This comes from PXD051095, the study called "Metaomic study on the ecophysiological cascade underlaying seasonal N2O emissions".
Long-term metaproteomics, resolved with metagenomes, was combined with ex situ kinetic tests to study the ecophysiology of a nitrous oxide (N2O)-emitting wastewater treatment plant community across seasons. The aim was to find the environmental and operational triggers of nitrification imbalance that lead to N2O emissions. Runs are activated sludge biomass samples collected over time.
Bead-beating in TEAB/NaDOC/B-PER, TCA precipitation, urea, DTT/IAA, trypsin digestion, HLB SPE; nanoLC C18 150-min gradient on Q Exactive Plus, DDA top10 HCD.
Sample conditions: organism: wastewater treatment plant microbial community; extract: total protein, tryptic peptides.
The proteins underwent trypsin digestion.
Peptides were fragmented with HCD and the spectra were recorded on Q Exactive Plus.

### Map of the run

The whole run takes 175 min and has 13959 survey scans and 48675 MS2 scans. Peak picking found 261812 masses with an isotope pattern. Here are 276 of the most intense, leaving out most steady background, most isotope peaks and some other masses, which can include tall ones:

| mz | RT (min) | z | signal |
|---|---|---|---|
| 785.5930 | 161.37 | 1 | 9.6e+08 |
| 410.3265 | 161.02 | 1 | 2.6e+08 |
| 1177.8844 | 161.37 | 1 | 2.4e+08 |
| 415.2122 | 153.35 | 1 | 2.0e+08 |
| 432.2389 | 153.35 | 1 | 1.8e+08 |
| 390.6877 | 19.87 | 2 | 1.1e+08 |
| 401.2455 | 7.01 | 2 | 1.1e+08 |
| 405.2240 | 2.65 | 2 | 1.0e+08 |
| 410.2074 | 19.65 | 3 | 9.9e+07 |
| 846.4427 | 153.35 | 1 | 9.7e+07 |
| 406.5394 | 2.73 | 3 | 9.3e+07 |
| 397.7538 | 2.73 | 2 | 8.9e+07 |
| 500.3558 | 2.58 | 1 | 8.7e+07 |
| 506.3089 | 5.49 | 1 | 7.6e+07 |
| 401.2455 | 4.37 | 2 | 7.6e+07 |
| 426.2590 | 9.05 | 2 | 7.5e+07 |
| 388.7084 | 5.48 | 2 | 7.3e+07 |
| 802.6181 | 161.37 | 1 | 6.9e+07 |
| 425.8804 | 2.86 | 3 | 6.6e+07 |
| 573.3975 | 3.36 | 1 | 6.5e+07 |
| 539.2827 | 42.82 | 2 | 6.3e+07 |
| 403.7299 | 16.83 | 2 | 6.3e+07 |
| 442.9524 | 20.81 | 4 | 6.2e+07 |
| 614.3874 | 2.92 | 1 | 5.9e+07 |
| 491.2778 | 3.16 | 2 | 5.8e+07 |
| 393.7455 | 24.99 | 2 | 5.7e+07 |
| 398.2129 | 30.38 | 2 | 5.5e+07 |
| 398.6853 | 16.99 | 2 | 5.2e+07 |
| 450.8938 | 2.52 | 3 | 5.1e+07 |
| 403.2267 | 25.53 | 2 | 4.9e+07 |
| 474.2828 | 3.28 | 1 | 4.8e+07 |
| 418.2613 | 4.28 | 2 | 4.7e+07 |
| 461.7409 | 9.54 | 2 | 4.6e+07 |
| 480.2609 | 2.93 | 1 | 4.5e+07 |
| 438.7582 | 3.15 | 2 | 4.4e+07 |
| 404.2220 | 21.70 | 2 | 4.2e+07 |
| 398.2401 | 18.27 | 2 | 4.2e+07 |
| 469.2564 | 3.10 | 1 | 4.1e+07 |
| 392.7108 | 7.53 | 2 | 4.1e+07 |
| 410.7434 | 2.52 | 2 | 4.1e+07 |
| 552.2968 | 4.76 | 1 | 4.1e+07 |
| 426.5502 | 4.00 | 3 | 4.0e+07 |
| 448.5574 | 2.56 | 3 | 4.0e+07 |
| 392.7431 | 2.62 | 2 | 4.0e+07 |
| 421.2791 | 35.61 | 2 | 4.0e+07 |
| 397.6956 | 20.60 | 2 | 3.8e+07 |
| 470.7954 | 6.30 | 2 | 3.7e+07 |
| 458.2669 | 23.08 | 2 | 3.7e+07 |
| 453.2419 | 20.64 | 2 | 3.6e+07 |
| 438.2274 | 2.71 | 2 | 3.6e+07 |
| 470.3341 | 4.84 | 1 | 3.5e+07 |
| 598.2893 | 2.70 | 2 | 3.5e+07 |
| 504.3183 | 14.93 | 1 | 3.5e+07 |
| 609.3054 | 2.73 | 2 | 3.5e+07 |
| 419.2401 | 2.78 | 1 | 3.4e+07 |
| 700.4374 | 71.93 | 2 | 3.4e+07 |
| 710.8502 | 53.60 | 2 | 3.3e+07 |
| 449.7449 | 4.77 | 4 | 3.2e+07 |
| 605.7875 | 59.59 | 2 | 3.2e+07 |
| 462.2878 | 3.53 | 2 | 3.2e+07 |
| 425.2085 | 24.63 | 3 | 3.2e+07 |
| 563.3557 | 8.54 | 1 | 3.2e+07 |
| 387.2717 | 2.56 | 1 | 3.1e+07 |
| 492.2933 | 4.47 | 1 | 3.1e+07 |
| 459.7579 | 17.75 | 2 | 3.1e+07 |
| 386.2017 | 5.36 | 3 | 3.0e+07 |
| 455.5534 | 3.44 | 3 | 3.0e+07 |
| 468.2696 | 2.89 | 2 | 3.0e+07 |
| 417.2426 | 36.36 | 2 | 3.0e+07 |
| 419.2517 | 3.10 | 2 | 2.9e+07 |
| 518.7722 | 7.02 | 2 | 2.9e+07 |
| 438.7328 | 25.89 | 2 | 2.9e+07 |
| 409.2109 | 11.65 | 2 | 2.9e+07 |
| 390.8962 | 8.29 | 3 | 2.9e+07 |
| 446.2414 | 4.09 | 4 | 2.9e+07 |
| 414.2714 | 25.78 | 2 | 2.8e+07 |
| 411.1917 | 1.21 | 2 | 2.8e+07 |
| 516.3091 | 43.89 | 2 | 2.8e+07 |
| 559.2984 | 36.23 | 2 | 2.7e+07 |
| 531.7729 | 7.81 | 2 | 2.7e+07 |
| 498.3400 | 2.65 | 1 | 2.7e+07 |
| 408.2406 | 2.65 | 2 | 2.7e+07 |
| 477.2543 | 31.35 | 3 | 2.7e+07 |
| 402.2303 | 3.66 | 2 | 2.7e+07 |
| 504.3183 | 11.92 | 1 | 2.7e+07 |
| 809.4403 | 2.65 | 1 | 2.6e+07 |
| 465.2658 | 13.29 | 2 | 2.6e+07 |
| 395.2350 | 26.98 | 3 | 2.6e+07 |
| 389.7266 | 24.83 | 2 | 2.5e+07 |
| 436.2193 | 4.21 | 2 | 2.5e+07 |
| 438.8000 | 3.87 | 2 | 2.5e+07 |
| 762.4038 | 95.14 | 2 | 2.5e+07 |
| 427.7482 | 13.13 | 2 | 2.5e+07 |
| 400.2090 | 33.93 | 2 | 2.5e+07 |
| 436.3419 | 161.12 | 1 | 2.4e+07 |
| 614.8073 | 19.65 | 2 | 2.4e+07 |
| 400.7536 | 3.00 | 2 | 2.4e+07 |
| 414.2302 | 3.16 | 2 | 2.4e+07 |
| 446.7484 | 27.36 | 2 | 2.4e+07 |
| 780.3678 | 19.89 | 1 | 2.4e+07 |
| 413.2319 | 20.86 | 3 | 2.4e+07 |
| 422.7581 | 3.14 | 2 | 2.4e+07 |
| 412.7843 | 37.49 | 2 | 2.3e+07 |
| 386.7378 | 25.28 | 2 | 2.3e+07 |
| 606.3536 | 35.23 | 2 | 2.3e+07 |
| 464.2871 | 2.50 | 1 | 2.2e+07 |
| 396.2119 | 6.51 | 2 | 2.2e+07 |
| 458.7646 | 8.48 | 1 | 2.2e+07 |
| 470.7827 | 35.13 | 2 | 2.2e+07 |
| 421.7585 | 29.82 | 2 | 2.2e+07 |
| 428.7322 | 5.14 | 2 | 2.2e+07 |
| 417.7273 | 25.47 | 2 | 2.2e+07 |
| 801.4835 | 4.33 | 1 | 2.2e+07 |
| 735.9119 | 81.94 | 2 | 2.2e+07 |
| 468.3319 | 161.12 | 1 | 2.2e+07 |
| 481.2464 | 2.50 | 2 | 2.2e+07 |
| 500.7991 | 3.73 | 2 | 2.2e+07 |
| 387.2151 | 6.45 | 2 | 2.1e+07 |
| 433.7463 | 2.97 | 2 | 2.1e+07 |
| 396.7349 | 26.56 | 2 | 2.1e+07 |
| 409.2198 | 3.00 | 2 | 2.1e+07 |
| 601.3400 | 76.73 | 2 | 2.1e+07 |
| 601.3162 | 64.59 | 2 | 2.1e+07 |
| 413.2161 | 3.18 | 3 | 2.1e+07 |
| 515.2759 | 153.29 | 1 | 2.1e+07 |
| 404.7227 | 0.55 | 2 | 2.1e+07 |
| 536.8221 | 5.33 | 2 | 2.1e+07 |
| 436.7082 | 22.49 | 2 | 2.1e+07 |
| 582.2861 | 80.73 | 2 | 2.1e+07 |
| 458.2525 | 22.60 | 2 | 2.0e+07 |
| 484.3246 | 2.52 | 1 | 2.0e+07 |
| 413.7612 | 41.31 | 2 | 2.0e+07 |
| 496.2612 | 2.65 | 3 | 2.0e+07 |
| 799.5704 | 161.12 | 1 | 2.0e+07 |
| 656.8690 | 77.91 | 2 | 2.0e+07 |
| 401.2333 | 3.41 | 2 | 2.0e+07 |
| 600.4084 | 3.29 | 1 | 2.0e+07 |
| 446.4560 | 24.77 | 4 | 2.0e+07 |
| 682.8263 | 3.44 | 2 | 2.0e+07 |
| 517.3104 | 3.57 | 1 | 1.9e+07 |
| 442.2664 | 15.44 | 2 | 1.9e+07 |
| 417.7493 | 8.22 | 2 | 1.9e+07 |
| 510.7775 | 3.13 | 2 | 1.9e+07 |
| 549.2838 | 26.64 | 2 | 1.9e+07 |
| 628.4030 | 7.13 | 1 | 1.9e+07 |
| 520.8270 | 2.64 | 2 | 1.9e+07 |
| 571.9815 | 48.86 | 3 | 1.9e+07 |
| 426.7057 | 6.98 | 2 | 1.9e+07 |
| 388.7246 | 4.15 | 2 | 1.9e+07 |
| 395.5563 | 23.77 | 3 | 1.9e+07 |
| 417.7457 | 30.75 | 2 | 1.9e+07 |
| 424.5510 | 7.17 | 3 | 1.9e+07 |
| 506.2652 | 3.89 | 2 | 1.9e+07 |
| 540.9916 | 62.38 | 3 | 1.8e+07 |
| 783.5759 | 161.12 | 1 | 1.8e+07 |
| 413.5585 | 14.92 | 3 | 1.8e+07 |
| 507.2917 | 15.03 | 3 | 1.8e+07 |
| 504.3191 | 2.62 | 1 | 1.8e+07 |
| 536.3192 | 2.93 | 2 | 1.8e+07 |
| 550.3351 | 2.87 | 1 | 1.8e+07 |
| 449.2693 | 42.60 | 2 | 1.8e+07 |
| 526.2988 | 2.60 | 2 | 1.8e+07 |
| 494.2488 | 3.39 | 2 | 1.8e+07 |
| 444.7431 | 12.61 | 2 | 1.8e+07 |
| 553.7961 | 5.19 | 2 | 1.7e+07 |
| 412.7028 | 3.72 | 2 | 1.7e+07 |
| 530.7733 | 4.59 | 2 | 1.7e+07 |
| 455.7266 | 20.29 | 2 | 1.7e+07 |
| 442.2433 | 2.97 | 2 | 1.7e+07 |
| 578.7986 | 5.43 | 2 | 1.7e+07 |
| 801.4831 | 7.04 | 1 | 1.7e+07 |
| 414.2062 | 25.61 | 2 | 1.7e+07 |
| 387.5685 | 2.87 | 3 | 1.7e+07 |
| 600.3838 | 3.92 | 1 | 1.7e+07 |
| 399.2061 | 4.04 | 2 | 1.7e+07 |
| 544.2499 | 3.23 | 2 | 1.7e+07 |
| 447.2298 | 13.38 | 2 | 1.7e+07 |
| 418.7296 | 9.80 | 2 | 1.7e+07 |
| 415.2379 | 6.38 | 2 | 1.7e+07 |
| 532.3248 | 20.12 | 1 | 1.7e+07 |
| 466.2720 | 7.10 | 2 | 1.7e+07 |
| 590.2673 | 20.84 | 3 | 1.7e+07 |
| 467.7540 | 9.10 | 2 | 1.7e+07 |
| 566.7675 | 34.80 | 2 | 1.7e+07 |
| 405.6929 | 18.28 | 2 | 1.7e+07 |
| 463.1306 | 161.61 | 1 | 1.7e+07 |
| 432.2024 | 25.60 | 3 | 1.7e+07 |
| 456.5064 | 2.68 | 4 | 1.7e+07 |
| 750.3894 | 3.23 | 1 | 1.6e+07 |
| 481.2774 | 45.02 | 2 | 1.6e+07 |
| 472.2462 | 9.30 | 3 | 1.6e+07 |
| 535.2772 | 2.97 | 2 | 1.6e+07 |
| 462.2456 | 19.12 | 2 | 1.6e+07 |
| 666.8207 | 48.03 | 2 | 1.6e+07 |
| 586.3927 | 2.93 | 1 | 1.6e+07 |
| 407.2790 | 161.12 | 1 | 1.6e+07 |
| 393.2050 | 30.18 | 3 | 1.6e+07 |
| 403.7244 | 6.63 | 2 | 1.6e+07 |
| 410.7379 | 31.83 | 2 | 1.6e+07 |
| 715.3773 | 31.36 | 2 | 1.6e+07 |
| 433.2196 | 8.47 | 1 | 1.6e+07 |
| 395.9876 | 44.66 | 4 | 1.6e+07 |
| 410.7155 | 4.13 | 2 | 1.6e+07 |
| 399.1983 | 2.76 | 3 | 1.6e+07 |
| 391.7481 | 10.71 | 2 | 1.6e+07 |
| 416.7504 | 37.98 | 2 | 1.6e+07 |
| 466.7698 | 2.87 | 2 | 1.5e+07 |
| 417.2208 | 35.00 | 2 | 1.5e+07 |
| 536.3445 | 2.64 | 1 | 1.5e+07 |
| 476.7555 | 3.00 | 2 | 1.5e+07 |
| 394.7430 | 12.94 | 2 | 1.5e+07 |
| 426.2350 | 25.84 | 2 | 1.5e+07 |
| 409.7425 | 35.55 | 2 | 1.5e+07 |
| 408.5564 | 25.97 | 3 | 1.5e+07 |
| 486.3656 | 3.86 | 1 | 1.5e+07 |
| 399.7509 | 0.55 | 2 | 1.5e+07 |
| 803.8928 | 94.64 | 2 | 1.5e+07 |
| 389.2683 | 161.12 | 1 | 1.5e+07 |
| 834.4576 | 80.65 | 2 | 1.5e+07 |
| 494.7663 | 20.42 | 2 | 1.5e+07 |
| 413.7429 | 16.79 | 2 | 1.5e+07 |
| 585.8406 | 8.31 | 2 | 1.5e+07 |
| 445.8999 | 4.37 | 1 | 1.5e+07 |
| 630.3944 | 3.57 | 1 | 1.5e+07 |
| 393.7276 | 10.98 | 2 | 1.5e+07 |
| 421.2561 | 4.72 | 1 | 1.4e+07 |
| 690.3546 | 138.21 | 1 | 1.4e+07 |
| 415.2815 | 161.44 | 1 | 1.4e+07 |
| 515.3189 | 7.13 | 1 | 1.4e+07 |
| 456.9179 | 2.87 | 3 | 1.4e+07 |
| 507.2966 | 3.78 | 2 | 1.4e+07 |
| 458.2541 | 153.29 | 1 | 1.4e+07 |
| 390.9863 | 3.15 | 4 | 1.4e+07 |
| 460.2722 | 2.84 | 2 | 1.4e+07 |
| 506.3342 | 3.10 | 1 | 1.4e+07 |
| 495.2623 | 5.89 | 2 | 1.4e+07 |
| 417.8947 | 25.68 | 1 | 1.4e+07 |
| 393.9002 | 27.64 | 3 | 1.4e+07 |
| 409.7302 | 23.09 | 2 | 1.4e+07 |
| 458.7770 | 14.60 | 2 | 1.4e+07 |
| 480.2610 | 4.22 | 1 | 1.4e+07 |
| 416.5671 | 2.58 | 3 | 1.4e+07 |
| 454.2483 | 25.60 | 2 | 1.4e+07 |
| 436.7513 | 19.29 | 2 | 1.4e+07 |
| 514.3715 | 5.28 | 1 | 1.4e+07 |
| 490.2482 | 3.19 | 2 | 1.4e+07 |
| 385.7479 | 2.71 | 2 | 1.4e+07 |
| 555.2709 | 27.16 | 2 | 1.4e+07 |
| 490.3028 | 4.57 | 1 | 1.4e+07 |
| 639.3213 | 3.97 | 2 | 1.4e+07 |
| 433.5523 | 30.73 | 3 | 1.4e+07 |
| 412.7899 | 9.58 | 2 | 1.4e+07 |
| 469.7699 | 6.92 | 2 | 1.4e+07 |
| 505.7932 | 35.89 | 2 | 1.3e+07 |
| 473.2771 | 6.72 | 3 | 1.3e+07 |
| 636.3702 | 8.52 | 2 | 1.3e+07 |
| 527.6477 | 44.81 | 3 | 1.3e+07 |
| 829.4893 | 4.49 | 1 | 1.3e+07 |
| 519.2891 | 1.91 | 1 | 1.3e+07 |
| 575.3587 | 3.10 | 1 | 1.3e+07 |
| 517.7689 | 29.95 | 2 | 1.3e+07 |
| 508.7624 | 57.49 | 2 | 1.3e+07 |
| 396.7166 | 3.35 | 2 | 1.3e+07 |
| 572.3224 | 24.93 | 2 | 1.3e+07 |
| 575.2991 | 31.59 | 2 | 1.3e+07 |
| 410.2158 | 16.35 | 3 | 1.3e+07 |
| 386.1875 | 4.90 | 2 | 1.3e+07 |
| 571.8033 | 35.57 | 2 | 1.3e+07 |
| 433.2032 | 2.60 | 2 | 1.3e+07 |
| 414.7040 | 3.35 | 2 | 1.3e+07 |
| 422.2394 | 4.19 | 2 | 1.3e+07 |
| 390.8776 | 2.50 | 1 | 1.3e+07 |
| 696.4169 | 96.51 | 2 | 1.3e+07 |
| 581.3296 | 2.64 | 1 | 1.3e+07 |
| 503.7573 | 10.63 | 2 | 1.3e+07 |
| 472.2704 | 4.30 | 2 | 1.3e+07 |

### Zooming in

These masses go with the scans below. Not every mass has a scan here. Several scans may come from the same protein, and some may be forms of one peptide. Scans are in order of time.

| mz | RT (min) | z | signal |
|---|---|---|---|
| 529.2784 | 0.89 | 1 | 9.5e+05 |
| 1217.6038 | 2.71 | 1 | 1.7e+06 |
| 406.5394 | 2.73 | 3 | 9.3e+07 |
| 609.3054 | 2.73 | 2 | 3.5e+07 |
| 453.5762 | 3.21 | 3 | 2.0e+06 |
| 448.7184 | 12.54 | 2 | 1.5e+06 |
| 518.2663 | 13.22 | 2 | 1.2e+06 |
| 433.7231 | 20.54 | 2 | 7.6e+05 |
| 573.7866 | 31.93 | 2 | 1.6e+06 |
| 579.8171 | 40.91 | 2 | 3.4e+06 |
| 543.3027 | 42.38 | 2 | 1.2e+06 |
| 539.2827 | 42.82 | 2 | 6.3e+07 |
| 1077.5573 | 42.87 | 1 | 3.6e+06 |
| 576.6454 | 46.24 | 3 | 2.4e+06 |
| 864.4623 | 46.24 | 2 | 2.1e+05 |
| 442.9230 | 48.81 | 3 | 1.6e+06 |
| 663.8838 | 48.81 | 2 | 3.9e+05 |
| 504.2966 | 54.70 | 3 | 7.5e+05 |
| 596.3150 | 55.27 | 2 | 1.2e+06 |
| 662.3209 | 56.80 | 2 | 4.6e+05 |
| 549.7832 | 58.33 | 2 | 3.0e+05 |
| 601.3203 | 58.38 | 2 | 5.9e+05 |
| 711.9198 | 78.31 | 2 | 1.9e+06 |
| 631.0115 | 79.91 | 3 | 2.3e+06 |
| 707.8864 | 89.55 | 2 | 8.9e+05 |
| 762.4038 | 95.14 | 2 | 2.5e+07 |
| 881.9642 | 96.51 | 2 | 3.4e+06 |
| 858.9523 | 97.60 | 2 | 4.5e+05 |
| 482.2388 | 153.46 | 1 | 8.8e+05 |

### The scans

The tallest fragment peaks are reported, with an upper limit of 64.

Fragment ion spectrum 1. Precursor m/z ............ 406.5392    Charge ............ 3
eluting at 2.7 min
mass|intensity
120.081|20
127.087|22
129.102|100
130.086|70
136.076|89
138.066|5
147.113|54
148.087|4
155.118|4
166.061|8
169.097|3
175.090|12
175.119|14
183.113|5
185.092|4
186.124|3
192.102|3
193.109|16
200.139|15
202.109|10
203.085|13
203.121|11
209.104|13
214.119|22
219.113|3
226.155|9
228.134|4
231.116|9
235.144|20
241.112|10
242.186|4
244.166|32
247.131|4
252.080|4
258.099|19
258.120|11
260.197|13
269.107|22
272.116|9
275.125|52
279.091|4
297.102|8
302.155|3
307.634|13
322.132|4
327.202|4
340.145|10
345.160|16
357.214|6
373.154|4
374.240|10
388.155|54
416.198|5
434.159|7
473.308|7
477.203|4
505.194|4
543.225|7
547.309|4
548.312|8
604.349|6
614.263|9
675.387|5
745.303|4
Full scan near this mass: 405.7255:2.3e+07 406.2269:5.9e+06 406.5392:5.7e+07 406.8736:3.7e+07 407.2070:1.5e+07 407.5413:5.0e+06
What each peak is:
- y1-H2O, 129.102
- y1-NH3, 130.086
- b3-H2O, 388.155
- y1, 147.113
- b2, 275.125
- b5^2, 307.634
- int. MHA, 340.145
- b4^2, 272.116
- b5, 614.263
- b4, 543.225
- y4, 473.308
- y5, 604.349
- y6, 675.387
- b2^2, 138.066
- b6^2, 373.154
- b6, 745.303
- a2, 247.131
- int. LNV, 327.202
- int. HMHA, 477.203
Best candidate: HHMHAMLNVK, 0.98
Source protein: a variant or close relative of Ammonia monooxygenase subunit B (C8R28_10781, A0A0S3AFP0, Nitrosomonas ureae)

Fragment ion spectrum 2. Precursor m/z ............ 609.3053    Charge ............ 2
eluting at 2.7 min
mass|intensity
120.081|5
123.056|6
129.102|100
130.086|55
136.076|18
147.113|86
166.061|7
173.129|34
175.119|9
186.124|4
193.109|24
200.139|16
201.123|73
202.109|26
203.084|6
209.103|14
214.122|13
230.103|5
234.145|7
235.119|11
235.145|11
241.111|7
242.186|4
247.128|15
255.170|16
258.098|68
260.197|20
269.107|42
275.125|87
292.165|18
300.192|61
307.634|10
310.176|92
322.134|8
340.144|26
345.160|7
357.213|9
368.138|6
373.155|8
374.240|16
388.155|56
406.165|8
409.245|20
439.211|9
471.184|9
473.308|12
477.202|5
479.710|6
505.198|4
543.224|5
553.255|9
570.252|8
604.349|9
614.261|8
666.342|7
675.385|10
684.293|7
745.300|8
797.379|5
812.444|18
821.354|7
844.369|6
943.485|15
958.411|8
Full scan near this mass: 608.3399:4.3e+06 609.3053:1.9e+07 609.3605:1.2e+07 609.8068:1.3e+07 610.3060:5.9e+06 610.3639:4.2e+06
The same neutral mass as scan 1, in a different charge state and at about the same time. Shared peaks include that scan's b5, b5^2, b6, b6^2, y1, y4, y5 and y6.
What each peak is:
- y1-H2O, 129.102
- b2, 275.125
- y1, 147.113
- b3-H2O, 388.155
- y1-NH3, 130.086
- int. MHA, 340.144
- y7, 812.444
- a2, 247.128
- y8, 943.485
- y4, 473.308
- b5^2, 307.634
- y6, 675.385
- int. MHAM, 471.184
- y5, 604.349
- b3, 406.165
- b5, 614.261
- b6^2, 373.155
- b6, 745.300
- b4, 543.224
- int. HMHA, 477.202
Best candidate: HHMHAMLNVK, 0.99
Source protein: a variant or close relative of Ammonia monooxygenase subunit B (C8R28_10781, A0A0S3AFP0, Nitrosomonas ureae)

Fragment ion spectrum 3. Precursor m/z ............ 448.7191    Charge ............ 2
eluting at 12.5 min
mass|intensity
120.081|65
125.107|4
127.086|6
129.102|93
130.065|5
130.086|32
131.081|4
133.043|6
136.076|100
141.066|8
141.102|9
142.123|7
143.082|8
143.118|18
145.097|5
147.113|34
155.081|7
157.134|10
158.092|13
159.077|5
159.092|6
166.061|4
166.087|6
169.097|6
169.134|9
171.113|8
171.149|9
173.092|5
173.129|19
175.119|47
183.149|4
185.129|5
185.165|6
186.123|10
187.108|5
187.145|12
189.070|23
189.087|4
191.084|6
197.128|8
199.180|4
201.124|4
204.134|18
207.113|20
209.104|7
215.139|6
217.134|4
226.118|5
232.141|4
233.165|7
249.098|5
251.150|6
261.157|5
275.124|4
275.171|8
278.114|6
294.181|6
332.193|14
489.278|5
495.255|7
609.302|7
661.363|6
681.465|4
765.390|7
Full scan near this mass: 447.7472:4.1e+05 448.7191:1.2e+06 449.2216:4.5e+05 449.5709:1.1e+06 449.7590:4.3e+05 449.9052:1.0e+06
What each peak is:
- Imm-Y, 136.076
- y1-H2O, 129.102
- y1, 147.113
- y1-NH3, 130.086
- b2, 189.070
- y2, 204.134
- y4, 332.193
- y2-H2O, 186.123
- y3, 275.171
- y5, 495.255
- y6, 609.302
- y8, 765.390
- y2-NH3, 187.108
Best candidate: MGVNYGAGK, 0.99
Source protein: Putative acyl dehydratase with a MaoC-like domain (BN381_430043, R4Z6L6, Candidatus Neomicrothrix)

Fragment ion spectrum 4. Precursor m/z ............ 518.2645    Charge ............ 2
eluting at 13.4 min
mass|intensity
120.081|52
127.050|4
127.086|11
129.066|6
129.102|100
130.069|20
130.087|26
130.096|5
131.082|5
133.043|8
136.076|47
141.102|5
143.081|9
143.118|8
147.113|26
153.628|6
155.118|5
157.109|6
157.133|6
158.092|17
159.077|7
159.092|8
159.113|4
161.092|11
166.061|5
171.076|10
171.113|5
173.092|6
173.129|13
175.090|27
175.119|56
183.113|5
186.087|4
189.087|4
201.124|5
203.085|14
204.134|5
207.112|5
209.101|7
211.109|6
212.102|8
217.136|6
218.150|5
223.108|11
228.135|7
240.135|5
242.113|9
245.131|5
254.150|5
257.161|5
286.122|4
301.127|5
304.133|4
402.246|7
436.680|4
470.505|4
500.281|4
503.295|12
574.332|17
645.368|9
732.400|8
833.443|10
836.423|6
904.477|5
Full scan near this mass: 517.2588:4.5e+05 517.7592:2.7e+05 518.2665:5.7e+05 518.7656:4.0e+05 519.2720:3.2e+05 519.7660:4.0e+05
What each peak is:
- y1, 175.119
- a2, 175.090
- y1-NH3, 158.092
- y6, 574.332
- b2, 203.085
- y5, 503.295
- y9, 833.443
- y7, 645.368
- y8, 732.400
- y4, 402.246
- int. GAV, 228.135
- y1-H2O, 157.109
- y2-NH3, 257.161
- y10, 904.477
- b3-H2O, 286.122
- b3, 304.133
Best candidate: MATSAATGAVR, 0.99
Source protein: Dihydroxy-acid dehydratase (ilvD, A0ABX1U241, Candidatus Accumulibacter)

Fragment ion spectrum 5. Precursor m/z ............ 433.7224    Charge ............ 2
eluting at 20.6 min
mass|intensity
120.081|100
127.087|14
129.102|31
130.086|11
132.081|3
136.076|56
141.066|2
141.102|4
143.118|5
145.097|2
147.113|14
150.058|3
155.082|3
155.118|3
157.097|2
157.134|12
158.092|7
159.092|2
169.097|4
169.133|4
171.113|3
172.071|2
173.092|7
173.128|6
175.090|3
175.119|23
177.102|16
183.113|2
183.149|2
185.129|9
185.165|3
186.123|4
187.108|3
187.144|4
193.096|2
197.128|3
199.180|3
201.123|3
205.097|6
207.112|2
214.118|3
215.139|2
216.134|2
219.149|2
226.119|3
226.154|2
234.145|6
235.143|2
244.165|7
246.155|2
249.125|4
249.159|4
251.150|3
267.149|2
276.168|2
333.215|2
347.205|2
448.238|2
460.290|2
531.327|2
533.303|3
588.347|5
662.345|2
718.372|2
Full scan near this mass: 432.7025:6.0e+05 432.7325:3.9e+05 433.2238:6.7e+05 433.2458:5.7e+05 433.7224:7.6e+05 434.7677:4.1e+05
What each peak is:
- Imm-F, 120.081
- y1-H2O, 129.102
- a2, 177.102
- y1, 147.113
- y1-NH3, 130.086
- b2, 205.097
- y2, 234.145
- y3, 333.215
- y4, 448.238
- y7, 718.372
- y2-H2O, 216.134
Best candidate: FGNVDVSK at M+1, 0.80; alternatively another sequence or form, 0.20
Source protein: Small ribosomal subunit protein uS7 (rpsG, A0ABX1U0M4, Candidatus Accumulibacter), if the peptide is right

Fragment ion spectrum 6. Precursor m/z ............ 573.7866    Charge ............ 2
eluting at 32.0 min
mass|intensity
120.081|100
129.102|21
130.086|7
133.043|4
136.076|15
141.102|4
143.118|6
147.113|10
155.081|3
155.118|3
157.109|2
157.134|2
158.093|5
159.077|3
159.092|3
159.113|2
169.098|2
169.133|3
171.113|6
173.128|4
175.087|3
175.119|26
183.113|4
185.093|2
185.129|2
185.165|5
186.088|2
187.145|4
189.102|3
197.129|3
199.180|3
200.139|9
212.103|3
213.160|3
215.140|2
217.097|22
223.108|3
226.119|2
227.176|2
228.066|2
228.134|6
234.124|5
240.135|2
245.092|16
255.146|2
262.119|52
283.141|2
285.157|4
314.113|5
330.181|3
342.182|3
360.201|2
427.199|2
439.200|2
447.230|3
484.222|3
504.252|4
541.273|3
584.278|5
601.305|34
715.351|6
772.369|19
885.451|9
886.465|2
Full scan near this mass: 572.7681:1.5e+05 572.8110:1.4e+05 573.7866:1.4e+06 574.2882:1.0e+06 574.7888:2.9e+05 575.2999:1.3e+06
What each peak is:
- Imm-F, 120.081
- b2, 262.119
- y6, 601.305
- y1, 175.119
- y8, 772.369
- b2-NH3, 245.092
- y9, 885.451
- int. NI-CO, 200.139
- int. IG, 171.113
- int. IG-CO, 143.118
- y7, 715.351
- int. NI, 228.134
- a2, 234.124
- y1-NH3, 158.093
- y6-NH3, 584.278
- int. NIG, 285.157
- y5, 504.252
- y4, 447.230
- int. PG, 155.081
- int. NP, 212.103
- y1-H2O, 157.109
- y3, 360.201
- int. GQ, 186.088
Best candidate: FNIGNPGSGQR, 0.99
Source protein: TAXI family TRAP transporter solute-binding subunit (E4Q23_13405, A0ABX1TWU1, Candidatus Accumulibacter)

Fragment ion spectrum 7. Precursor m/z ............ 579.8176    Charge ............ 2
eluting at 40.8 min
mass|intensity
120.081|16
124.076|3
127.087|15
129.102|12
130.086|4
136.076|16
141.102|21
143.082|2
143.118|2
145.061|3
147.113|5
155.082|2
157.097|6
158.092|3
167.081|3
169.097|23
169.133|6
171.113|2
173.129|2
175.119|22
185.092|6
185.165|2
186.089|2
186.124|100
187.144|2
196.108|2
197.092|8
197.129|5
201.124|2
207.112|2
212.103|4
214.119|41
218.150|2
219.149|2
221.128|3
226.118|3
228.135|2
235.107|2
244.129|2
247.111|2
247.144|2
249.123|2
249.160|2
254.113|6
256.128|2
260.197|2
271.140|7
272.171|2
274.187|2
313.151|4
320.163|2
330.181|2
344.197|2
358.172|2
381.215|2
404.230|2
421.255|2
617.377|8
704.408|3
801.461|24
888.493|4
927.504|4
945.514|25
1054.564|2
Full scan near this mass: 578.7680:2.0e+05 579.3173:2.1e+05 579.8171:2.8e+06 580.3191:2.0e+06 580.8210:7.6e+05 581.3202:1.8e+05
What each peak is:
- a2, 186.124
- b2, 214.119
- y9, 945.514
- y7, 801.461
- y1, 175.119
- Imm-F, 120.081
- int. VG-CO, 129.102
- y5, 617.377
- b2-NH3, 197.092
- b3, 271.140
- b3-NH3, 254.113
- int. SP, 185.092
- int. VG, 157.097
- int. PV-CO, 169.133
- int. PV, 197.129
- y8, 888.493
- y9-H2O, 927.504
- int. SP-H2O, 167.081
- int. VGS-H2O, 226.118
- int. GS, 145.061
- y1-NH3, 158.092
- y6, 704.408
- y6-NH3^2, 344.197
- y3, 421.255
- y2, 274.187
- int. VF-CO, 219.149
- int. VGS, 244.129
- y3-NH3, 404.230
- b4, 358.172
- int. VF, 247.144
- int. PSPV, 381.215
- b2-H2O, 196.108
Best candidate: NVGSPSPVFVR, 0.99
Source protein: Ammonia monooxygenase subunit B (C8R28_10781, A0A0S3AFP0, Nitrosomonas ureae)

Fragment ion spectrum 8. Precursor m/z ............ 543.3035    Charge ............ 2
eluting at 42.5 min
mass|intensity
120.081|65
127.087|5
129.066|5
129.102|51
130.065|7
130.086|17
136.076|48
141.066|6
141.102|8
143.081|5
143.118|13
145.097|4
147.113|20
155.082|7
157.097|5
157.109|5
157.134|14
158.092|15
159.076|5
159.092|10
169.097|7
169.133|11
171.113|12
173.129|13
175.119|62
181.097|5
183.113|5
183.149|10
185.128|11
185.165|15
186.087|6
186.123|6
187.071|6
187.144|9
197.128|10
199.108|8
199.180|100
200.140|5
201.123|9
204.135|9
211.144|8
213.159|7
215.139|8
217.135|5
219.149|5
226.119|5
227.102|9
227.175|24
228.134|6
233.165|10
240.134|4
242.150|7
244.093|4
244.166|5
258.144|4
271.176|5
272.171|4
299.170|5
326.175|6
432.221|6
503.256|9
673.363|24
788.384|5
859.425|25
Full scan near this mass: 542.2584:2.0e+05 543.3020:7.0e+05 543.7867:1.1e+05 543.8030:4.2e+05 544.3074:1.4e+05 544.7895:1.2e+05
What each peak is:
- a2, 199.180
- y1, 175.119
- y9, 859.425
- b2, 227.175
- y7, 673.363
- y1-NH3, 158.092
- y5, 503.256
- int. GLA, 242.150
- y4, 432.221
- y8, 788.384
- y1-H2O, 157.109
- int. ADG, 244.093
Best candidate: LIADGLAAGER, 0.99
Source protein: ATP synthase subunit b (atpF, A0ABX1TUX0, Candidatus Accumulibacter)

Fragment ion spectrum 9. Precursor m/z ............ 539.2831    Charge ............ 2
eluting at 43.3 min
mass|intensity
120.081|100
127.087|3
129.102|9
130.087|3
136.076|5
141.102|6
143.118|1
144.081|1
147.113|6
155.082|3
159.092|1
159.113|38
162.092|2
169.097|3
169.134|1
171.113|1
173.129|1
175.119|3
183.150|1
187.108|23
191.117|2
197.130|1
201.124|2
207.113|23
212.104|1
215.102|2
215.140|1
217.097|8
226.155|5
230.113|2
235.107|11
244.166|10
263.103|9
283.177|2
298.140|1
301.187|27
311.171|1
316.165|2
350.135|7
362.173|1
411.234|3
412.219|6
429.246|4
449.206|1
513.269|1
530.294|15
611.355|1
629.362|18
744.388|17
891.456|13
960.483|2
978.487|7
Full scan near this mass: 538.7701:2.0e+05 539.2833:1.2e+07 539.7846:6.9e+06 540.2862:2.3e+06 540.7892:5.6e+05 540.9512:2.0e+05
What each peak is:
- Imm-F, 120.081
- a2, 159.113
- y3, 301.187
- int. SF-CO, 207.113
- b2, 187.108
- y6, 629.362
- y7, 744.388
- y5, 530.294
- y8, 891.456
- int. SF, 235.107
- y2, 244.166
- y1-H2O, 129.102
- int. FD, 263.103
- int. SF-H2O, 217.097
- y9, 978.487
- int. SFD, 350.135
- y4-NH3, 412.219
- y1, 147.113
- y2-H2O, 226.155
- y4, 429.246
- y1-NH3, 130.087
- b2-H2O, 169.097
- int. GP-CO, 127.087
- int. GP, 155.082
- y4-H2O, 411.234
- int. TQ, 230.113
- y3-H2O, 283.177
- int. DV, 215.102
- b3-H2O, 316.165
- y9-H2O, 960.483
- int. VT, 201.124
- b4, 449.206
- int. TQ-H2O, 212.104
- y6-H2O, 611.355
- int. VT-CO, 173.129
- y5-NH3, 513.269
- int. FDV, 362.173
Best candidate: VSFDVTQGPK, 0.99
Source protein: Cold shock-like protein CspA (CRU78_01860, A0A6A7RR16, Candidatus Accumulibacter)

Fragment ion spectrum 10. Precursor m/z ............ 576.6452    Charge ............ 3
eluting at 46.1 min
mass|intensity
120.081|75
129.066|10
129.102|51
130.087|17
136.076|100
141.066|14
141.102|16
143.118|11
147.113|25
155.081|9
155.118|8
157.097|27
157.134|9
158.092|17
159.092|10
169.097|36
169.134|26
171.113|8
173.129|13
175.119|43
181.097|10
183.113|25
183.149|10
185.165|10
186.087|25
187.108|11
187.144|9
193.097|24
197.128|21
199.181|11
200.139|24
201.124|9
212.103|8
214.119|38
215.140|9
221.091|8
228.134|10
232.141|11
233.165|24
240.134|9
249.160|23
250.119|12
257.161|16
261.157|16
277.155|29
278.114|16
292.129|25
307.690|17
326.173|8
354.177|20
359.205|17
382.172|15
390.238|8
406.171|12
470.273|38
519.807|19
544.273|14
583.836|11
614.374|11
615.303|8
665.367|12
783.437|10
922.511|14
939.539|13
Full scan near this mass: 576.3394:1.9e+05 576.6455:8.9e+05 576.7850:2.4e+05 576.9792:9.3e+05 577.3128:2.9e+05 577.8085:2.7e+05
What each peak is:
- Imm-Y, 136.076
- a2, 129.102
- y1, 175.119
- b3, 214.119
- y8^2, 470.273
- b2, 157.097
- int. GGA, 186.087
- y9^2, 519.807
- y1-NH3, 158.092
- y3, 359.205
- y5^2, 307.690
- b5-NH3, 382.172
- y8-NH3, 922.511
- y8, 939.539
- y11^2, 665.367
- int. NYQ, 406.171
- y10^2, 583.836
- y5, 614.374
- int. PVE, 326.173
Best candidate: VGGANYQVPVEVRPSR, 0.99
Source protein: Small ribosomal subunit protein uS7 (rpsG, A0ABX1U0M4, Candidatus Accumulibacter)

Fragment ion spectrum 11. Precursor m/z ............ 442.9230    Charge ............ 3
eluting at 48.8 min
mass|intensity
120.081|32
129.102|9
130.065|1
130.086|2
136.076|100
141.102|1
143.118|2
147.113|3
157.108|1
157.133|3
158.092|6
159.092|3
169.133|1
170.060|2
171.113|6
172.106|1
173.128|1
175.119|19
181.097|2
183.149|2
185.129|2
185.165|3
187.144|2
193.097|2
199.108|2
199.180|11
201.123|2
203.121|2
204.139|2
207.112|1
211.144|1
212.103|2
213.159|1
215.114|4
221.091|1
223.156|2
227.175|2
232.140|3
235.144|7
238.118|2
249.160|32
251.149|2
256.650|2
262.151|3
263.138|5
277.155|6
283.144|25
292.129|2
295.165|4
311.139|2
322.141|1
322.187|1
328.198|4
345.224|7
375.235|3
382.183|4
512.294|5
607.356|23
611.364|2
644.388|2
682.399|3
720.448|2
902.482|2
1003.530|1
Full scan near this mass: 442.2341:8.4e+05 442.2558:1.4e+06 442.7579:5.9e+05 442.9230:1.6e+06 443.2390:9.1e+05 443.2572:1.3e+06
What each peak is:
- Imm-Y, 136.076
- y1, 175.119
- a2, 199.180
- int. AV, 171.113
- y1-NH3, 158.092
- y4, 512.294
- y3, 375.235
- y2, 262.151
- y6, 682.399
- y5, 611.364
- b2, 227.175
- int. PT, 199.108
- int. AV-CO, 143.118
- int. GY-CO, 193.097
- y4^2, 256.650
- int. LP-CO, 183.149
- y8, 902.482
- int. IS, 201.123
- int. HI, 251.149
- int. PT-H2O, 181.097
- int. HI-CO, 223.156
- int. GYA, 292.129
- y1-H2O, 157.108
- int. IS-CO, 173.128
- int. GY, 221.091
- y9, 1003.530
- int. LP, 211.144
- int. TGY, 322.141
Best candidate: ILPTGYAVHISR, 0.99
Source protein: Nitrite reductase (E4Q23_18920, A0ABX1U2H9, Candidatus Accumulibacter)

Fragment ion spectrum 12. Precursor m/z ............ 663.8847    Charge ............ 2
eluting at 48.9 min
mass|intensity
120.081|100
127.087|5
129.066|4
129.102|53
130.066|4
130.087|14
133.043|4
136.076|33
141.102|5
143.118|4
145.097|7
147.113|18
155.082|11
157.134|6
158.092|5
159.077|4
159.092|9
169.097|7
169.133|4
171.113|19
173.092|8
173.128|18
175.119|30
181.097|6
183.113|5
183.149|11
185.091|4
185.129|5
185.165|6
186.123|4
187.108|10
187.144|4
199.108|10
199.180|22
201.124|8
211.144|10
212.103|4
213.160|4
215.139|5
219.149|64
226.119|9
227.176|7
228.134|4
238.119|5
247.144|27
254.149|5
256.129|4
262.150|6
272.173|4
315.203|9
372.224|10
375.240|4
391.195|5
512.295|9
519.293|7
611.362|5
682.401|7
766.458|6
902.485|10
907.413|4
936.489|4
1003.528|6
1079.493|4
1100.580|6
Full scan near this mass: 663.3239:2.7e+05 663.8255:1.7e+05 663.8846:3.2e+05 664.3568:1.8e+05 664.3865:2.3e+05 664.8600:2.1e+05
Same neutral mass as scan 11, at another charge and at about the same time. Shared peaks include that scan's y1, y2, y3, y4, y5, y6, y8 and y9.
What each peak is:
- Imm-Y, 136.076
- y1, 175.119
- a2, 199.180
- y8, 902.485
- y4, 512.295
- b2, 227.176
- y6, 682.401
- y10, 1100.580
- y9, 1003.528
- y2, 262.150
- int. PTG-H2O, 238.119
- y1-NH3, 158.092
- y5, 611.362
- int. GYAV, 391.195
- int. PTG, 256.129
- y3, 375.240
Best candidate: ILPTGYAVHISR, 0.90
Source protein: Nitrite reductase (E4Q23_18920, A0ABX1U2H9, Candidatus Accumulibacter)

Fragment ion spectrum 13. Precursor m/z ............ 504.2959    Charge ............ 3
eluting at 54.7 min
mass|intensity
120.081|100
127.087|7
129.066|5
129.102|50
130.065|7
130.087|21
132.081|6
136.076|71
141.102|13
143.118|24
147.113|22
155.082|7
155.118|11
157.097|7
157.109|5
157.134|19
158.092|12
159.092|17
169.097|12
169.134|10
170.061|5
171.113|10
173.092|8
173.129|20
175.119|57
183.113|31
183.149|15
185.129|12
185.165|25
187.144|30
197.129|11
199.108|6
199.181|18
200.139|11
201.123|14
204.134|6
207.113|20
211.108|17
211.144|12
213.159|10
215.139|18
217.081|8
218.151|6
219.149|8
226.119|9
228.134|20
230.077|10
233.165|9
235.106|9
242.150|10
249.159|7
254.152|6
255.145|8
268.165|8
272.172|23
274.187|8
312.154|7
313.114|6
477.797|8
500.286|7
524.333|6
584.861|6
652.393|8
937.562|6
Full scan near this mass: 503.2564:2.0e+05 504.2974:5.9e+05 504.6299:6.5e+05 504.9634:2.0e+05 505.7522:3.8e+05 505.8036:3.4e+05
What each peak is:
- y1, 175.119
- y2, 272.172
- b2, 228.134
- b2-NH3, 211.108
- y1-NH3, 158.092
- a2, 200.139
- y2-NH3, 255.145
- y8^2, 477.797
- y5-NH3, 652.393
- y8-NH3, 937.562
- y4-NH3, 524.333
- y10^2, 584.861
- y1-H2O, 157.109
Best candidate: LNDTIATLQIRPR, 0.90
Source protein: Malate synthase (ACCUM_0476, A0A5S4EKE7, Candidatus Accumulibacter)

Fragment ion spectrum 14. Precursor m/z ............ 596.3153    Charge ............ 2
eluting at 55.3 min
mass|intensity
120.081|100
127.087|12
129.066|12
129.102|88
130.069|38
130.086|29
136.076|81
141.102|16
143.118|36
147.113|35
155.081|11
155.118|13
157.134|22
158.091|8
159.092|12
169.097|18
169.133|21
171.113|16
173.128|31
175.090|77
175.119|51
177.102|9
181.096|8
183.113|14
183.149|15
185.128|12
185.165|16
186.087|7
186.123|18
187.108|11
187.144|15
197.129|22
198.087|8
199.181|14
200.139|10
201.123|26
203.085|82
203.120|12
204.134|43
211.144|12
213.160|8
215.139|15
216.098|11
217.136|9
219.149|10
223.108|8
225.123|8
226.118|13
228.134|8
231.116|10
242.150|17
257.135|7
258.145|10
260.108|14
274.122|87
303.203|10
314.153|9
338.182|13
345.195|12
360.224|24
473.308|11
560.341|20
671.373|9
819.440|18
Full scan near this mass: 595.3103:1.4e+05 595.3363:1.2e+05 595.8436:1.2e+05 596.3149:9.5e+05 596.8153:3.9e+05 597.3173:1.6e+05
What each peak is:
- y1-H2O, 129.102
- b3, 274.122
- b2, 203.085
- a2, 175.090
- y2, 204.134
- y1, 147.113
- y1-NH3, 130.086
- y4, 360.224
- y6, 560.341
- y2-H2O, 186.123
- y8, 819.440
- int. AAV, 242.150
- y2-NH3, 187.108
- y5, 473.308
- int. SLG, 258.145
- y3, 303.203
- y7-NH3, 671.373
Best candidate: MAAVMQSLGVGK, 0.99
Source protein: Propionate--CoA ligase (ACCUM_1856, A0A5S4ES13, Candidatus Accumulibacter)

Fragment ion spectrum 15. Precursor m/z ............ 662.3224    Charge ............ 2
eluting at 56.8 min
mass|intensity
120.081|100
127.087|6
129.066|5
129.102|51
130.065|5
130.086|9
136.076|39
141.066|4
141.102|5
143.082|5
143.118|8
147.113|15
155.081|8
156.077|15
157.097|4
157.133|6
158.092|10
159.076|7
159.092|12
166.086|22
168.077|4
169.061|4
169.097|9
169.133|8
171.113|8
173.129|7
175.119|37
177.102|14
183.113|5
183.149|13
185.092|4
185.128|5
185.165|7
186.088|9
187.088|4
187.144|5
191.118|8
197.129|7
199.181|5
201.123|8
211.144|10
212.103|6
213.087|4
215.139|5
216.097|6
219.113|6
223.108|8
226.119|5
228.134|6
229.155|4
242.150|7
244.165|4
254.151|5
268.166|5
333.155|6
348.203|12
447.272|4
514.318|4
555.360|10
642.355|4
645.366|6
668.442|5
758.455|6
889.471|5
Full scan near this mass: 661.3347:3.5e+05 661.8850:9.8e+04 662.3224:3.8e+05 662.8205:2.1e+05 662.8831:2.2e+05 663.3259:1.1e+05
What each peak is: -
Best candidate: no reliable match

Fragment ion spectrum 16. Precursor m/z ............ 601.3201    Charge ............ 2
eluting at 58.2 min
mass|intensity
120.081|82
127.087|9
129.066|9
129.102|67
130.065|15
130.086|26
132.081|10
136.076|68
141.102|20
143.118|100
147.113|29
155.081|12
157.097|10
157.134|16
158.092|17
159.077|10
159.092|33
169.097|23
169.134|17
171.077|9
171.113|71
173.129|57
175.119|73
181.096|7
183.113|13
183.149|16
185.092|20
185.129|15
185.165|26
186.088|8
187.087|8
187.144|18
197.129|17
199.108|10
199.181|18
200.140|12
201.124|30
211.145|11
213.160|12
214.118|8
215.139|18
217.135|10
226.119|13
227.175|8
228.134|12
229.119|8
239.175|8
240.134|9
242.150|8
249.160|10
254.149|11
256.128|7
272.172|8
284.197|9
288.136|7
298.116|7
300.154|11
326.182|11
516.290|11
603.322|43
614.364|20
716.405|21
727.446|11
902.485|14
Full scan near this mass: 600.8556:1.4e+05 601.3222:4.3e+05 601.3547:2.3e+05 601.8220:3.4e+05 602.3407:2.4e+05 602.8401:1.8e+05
What each peak is:
- a2, 143.118
- y1, 175.119
- b2, 171.113
- y6, 603.322
- Imm-W, 159.092
- y7, 716.405
- y1-NH3, 158.092
- y8, 902.485
- b3, 300.154
- y5, 516.290
Best candidate: AVEWLSANGVR, 0.99
Source protein: VOC family protein (E4Q23_19930, A0ABX1U472, Candidatus Accumulibacter)

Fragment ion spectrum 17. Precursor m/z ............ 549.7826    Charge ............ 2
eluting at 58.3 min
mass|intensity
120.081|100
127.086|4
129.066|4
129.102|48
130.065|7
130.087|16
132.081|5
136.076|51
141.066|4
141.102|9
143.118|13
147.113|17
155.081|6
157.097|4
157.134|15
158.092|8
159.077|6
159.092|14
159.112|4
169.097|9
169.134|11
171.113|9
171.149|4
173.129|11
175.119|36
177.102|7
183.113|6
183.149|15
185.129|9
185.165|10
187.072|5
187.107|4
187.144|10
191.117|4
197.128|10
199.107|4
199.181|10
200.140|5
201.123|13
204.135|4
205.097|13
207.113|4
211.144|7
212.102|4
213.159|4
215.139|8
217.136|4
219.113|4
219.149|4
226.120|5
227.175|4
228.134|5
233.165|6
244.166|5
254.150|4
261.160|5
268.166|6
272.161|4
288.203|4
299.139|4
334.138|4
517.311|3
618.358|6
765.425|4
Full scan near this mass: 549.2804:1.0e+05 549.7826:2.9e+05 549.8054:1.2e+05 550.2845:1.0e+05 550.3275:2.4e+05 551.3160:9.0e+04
What each peak is:
- Imm-F, 120.081
- y1, 175.119
- b2, 205.097
- y1-NH3, 158.092
- a2, 177.102
- y6, 618.358
- y7, 765.425
- y2, 288.203
- b3, 334.138
- y5, 517.311
Best candidate: FGEFTTAGIR, 0.99
Source protein: a variant or close relative of Ammonia monooxygenase subunit B (C8R28_10781, A0A0S3AFP0, Nitrosomonas ureae)

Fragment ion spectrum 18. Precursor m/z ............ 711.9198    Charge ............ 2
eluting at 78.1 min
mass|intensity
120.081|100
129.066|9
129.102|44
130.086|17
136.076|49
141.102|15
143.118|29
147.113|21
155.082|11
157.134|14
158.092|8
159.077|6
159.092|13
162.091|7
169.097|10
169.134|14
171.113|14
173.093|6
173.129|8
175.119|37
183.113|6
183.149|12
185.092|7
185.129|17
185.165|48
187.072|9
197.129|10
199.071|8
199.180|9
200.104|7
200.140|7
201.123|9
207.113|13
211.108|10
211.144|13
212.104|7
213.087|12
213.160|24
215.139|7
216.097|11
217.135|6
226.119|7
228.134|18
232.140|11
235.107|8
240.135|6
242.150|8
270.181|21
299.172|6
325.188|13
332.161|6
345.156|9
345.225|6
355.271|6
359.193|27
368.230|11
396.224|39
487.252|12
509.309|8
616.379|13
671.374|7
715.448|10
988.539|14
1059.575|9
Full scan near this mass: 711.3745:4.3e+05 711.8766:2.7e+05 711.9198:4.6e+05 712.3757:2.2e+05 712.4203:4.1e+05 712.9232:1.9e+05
What each peak is:
- a2, 185.165
- y1-H2O, 129.102
- y3, 359.193
- b2, 213.160
- b3, 270.181
- y1, 147.113
- y1-NH3, 130.086
- y5, 487.252
- y7, 671.374
Best candidate: VLGIQQIAIGAPDK, 0.90
Source protein: VOC family protein (E4Q23_19930, A0ABX1U472, Candidatus Accumulibacter)

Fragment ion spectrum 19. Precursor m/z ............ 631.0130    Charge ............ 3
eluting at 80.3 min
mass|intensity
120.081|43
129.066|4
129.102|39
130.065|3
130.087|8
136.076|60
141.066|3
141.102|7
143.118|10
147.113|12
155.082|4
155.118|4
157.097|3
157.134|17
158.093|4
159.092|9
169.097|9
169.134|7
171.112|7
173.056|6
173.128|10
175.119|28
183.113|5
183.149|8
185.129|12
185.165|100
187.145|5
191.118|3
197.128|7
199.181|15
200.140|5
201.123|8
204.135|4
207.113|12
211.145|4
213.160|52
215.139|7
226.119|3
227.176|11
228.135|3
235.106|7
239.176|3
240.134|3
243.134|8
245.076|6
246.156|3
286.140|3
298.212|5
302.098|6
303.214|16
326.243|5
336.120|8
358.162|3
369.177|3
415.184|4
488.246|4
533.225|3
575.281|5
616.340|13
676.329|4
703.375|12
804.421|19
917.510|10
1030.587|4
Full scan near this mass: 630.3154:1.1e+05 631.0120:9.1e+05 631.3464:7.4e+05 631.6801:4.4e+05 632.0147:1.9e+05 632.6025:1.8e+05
What each peak is:
- a2, 185.165
- Imm-Y, 136.076
- b2, 213.160
- y1-H2O, 129.102
- y7, 804.421
- int. LA-CO, 157.134
- y2, 303.214
- int. LL-CO, 199.181
- y5, 616.340
- int. LA, 185.129
- int. AY-CO, 207.113
- y6, 703.375
- y1, 147.113
- int. LL, 227.176
- y8, 917.510
- int. YGD, 336.120
- y1-NH3, 130.087
- int. EL, 243.134
- int. LT-H2O, 197.128
- int. LT, 215.139
- int. AY, 235.106
- int. GDE, 302.098
- int. DE, 245.076
- int. GD, 173.056
- b3, 326.243
- int. LT-CO, 187.145
- int. LLA, 298.212
- int. GDEL, 415.184
- y9, 1030.587
- int. TSP, 286.140
- int. DEL, 358.162
Best candidate: VLLAYGDELLTSPTDRK, 0.99
Source protein: Ammonia monooxygenase subunit B (C8R28_10781, A0A0S3AFP0, Nitrosomonas ureae)

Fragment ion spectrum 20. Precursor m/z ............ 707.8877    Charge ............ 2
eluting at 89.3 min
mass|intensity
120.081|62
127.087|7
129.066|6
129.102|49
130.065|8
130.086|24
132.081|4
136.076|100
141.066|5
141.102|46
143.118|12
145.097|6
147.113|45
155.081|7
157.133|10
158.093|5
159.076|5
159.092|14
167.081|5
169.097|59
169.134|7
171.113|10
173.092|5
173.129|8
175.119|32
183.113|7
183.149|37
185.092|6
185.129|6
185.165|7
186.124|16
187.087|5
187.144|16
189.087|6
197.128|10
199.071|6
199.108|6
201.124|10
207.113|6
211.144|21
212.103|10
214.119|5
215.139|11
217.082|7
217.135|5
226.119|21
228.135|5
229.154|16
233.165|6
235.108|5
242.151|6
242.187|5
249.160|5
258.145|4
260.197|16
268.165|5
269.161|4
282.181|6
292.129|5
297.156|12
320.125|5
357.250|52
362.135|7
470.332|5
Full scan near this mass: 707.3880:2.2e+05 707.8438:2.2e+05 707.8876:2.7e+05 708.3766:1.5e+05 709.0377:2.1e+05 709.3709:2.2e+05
What each peak is:
- y3, 357.250
- y1-H2O, 129.102
- y1, 147.113
- y1-NH3, 130.086
- b3, 226.119
- y2, 260.197
- b4, 297.156
- b2, 129.066
- y4, 470.332
- y2-H2O, 242.187
- a4, 269.161
Best candidate: GAPAMGGMSALIPIK at M+1, 0.99
Source protein: Malate synthase (ACCUM_0476, A0A5S4EKE7, Candidatus Accumulibacter)

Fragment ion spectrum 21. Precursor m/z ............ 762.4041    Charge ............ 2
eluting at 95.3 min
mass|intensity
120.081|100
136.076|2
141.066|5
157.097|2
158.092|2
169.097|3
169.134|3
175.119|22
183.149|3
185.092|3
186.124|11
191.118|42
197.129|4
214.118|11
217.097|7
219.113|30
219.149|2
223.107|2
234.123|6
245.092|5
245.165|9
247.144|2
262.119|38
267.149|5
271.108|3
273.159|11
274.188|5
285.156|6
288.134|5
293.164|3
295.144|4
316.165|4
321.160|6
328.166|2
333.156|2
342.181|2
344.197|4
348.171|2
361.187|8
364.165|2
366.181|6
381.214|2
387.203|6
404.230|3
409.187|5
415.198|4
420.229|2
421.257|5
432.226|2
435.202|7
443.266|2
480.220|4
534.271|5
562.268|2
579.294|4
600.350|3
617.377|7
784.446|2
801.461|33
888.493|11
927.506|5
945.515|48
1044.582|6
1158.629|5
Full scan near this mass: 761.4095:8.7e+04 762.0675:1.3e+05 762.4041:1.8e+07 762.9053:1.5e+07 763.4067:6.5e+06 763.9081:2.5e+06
Relative to scan 7, this peptide measures about 365.17 Da heavier. Recurring here: that scan's y1, y2, y3, y5, y7, y8 and y9. Shifted by that mass: scan 7's b2 to 579.294 (b5 here).
What each peak is:
- Imm-F, 120.081
- y9, 945.515
- a2, 191.118
- int. FN, 262.119
- y7, 801.461
- b2, 219.113
- y1, 175.119
- int. NV-CO, 186.124
- int. NV, 214.118
- y8, 888.493
- int. FNV, 361.187
- y5, 617.377
- int. FN-CO, 234.123
- y10, 1044.582
- b3, 366.181
- int. FF-CO, 267.149
- y3, 421.257
- y11, 1158.629
- y9-H2O, 927.506
- y2, 274.188
- int. FFN, 409.187
- int. PV, 197.129
- b4, 480.220
- int. FF, 295.144
- b5, 579.294
- int. PVF, 344.197
- y3-NH3, 404.230
- int. PV-CO, 169.134
- y5-NH3, 600.350
- int. SP, 185.092
- int. PSPV, 381.214
- int. PVFV, 443.266
- y1-NH3, 158.092
- b5-NH3, 562.268
- int. VF-CO, 219.149
- b3-H2O, 348.171
- int. VF, 247.144
- int. VG, 157.097
Best candidate: AFFNVGSPSPVFVR, 0.99
Source protein: Ammonia monooxygenase subunit B (C8R28_10781, A0A0S3AFP0, Nitrosomonas ureae)

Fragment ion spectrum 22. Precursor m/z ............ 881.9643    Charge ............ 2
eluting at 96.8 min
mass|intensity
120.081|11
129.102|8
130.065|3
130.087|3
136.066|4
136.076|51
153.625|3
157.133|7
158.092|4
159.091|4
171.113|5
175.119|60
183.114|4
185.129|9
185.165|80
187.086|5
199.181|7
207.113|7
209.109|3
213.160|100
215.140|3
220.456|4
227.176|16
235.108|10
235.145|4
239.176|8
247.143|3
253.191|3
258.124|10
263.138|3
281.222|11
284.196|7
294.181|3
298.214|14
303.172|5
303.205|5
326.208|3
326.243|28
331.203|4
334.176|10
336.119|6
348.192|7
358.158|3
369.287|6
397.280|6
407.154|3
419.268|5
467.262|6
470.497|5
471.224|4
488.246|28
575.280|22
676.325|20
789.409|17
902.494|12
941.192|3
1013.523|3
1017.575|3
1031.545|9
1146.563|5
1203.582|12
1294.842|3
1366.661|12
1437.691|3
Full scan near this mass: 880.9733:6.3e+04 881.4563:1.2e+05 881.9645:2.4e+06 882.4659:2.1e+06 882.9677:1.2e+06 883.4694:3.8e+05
Against scan 19, this peptide measures about 128.10 Da lighter. The peaks in common include scan 19's b2 and b3. Shifted by that mass: scan 19's y5 to 488.246 (y4 here), y6 to 575.280 (y5 here), y7 to 676.325 (y6 here), y8 to 789.409 (y7 here), y9 to 902.494 (y8 here).
What each peak is:
- b2, 213.160
- a2, 185.165
- y1, 175.119
- Imm-Y, 136.076
- b3, 326.243
- y4, 488.246
- y5, 575.280
- y6, 676.325
- y7, 789.409
- int. LL, 227.176
- int. LLA, 298.214
- y11, 1203.582
- y12, 1366.661
- y8, 902.494
- int. AY, 235.108
- y9, 1031.545
- int. LA, 185.129
- int. LL-CO, 199.181
- int. LAY, 348.192
- int. LA-CO, 157.133
- int. AY-CO, 207.113
- int. YGD, 336.119
- b4, 397.280
- a4, 369.287
- y10, 1146.563
- y1-NH3, 158.092
- y4-NH3, 471.224
- y13, 1437.691
- int. LT, 215.140
- y9-H2O, 1013.523
- int. AYGD, 407.154
- int. DEL, 358.158
Best candidate: VLLAYGDELLTSPTDR, 0.99
Source protein: Ammonia monooxygenase subunit B (C8R28_10781, A0A0S3AFP0, Nitrosomonas ureae)

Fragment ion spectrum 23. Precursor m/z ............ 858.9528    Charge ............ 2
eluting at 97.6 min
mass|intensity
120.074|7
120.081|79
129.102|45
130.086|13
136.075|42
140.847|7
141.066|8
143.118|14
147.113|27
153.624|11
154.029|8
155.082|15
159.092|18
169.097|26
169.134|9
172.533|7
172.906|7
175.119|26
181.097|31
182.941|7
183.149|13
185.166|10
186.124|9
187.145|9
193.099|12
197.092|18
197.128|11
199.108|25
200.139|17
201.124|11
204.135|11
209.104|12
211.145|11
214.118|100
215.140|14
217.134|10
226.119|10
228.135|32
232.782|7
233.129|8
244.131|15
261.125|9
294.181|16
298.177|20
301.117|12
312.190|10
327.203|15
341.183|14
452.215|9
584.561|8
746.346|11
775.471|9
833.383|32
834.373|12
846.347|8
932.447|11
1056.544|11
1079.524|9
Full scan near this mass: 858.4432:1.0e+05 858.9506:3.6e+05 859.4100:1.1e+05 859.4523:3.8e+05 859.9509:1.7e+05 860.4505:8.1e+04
What each peak is:
- b2, 214.118
- Imm-F, 120.081
- y1-H2O, 129.102
- y9, 833.383
- y1, 147.113
- b2-NH3, 197.092
- int. IPT-H2O, 294.181
- int. VSG, 244.131
- b3, 327.203
- y1-NH3, 130.086
- y2, 204.135
- y8, 746.346
- y10, 932.447
- int. IPT, 312.190
- int. VSG-H2O, 226.119
- y11, 1079.524
- a2, 186.124
Best candidate: VNIPTIFVSGGPMEAGK, 0.99
Source protein: Dihydroxy-acid dehydratase (ilvD, A0ABX1U241, Candidatus Accumulibacter)

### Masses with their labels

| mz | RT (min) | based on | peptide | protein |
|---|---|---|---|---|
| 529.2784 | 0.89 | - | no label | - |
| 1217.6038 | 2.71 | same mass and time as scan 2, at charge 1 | HHMHAMLNVK | a variant or close relative of Ammonia monooxygenase subunit B (A0A0S3AFP0) |
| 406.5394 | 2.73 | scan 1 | HHMHAMLNVK | a variant or close relative of Ammonia monooxygenase subunit B (A0A0S3AFP0) |
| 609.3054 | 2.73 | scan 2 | HHMHAMLNVK | a variant or close relative of Ammonia monooxygenase subunit B (A0A0S3AFP0) |
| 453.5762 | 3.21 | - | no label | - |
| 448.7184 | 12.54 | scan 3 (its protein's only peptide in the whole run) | MGVNYGAGK | Putative acyl dehydratase with a MaoC-like domain (R4Z6L6) (rests on one peptide) |
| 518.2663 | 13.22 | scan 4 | MATSAATGAVR | ilvD |
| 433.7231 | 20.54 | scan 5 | FGNVDVSK at M+1 (uncertain) | rpsG, if the peptide is right |
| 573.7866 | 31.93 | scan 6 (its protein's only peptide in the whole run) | FNIGNPGSGQR | TAXI family TRAP transporter solute-binding subunit (A0ABX1TWU1) (rests on one peptide) |
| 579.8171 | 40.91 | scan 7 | NVGSPSPVFVR | Ammonia monooxygenase subunit B (A0A0S3AFP0) |
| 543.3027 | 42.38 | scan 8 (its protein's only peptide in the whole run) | LIADGLAAGER | atpF (rests on one peptide) |
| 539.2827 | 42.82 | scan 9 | VSFDVTQGPK | Cold shock-like protein CspA (A0A6A7RR16) |
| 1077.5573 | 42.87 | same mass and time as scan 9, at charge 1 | VSFDVTQGPK | Cold shock-like protein CspA (A0A6A7RR16) |
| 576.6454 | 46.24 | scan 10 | VGGANYQVPVEVRPSR | rpsG |
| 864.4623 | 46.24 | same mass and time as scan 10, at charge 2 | VGGANYQVPVEVRPSR | rpsG |
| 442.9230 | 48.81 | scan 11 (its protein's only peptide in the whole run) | ILPTGYAVHISR | Nitrite reductase (A0ABX1U2H9) (rests on one peptide) |
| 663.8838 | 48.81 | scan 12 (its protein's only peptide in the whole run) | ILPTGYAVHISR | Nitrite reductase (A0ABX1U2H9) (rests on one peptide) |
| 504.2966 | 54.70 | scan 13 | LNDTIATLQIRPR | Malate synthase (A0A5S4EKE7) |
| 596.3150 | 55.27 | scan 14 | MAAVMQSLGVGK | Propionate--CoA ligase (A0A5S4ES13) |
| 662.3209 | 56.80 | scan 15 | no label | - |
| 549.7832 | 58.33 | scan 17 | FGEFTTAGIR | a variant or close relative of Ammonia monooxygenase subunit B (A0A0S3AFP0) |
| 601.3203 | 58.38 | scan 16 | AVEWLSANGVR | VOC family protein (A0ABX1U472) |
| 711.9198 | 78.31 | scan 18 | VLGIQQIAIGAPDK | VOC family protein (A0ABX1U472) |
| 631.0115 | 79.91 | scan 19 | VLLAYGDELLTSPTDRK | Ammonia monooxygenase subunit B (A0A0S3AFP0) |
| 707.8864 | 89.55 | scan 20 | GAPAMGGMSALIPIK at M+1 | Malate synthase (A0A5S4EKE7) |
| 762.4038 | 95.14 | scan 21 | AFFNVGSPSPVFVR | Ammonia monooxygenase subunit B (A0A0S3AFP0) |
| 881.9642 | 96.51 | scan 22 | VLLAYGDELLTSPTDR | Ammonia monooxygenase subunit B (A0A0S3AFP0) |
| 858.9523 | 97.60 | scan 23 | VNIPTIFVSGGPMEAGK | ilvD |
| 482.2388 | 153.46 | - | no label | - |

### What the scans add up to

- Scans 1, 2, 7, 17, 19, 21 and 22: 6 peptides of Ammonia monooxygenase subunit B (C8R28_10781, A0A0S3AFP0, Nitrosomonas ureae) or of its close relatives.
- Scans 4 and 23: 2 peptides of Dihydroxy-acid dehydratase (ilvD, A0ABX1U241, Candidatus Accumulibacter). These scans cover residues 136-152 and 600-610 of its 618 residues.
- Scans 13 and 20: 2 peptides of Malate synthase (ACCUM_0476, A0A5S4EKE7, Candidatus Accumulibacter). These scans cover residues 154-166 and 321-335 of its 532 residues.
- Scans 16 and 18: 2 peptides of VOC family protein (E4Q23_19930, A0ABX1U472, Candidatus Accumulibacter). These scans cover residues 8-21 and 95-105 of its 157 residues.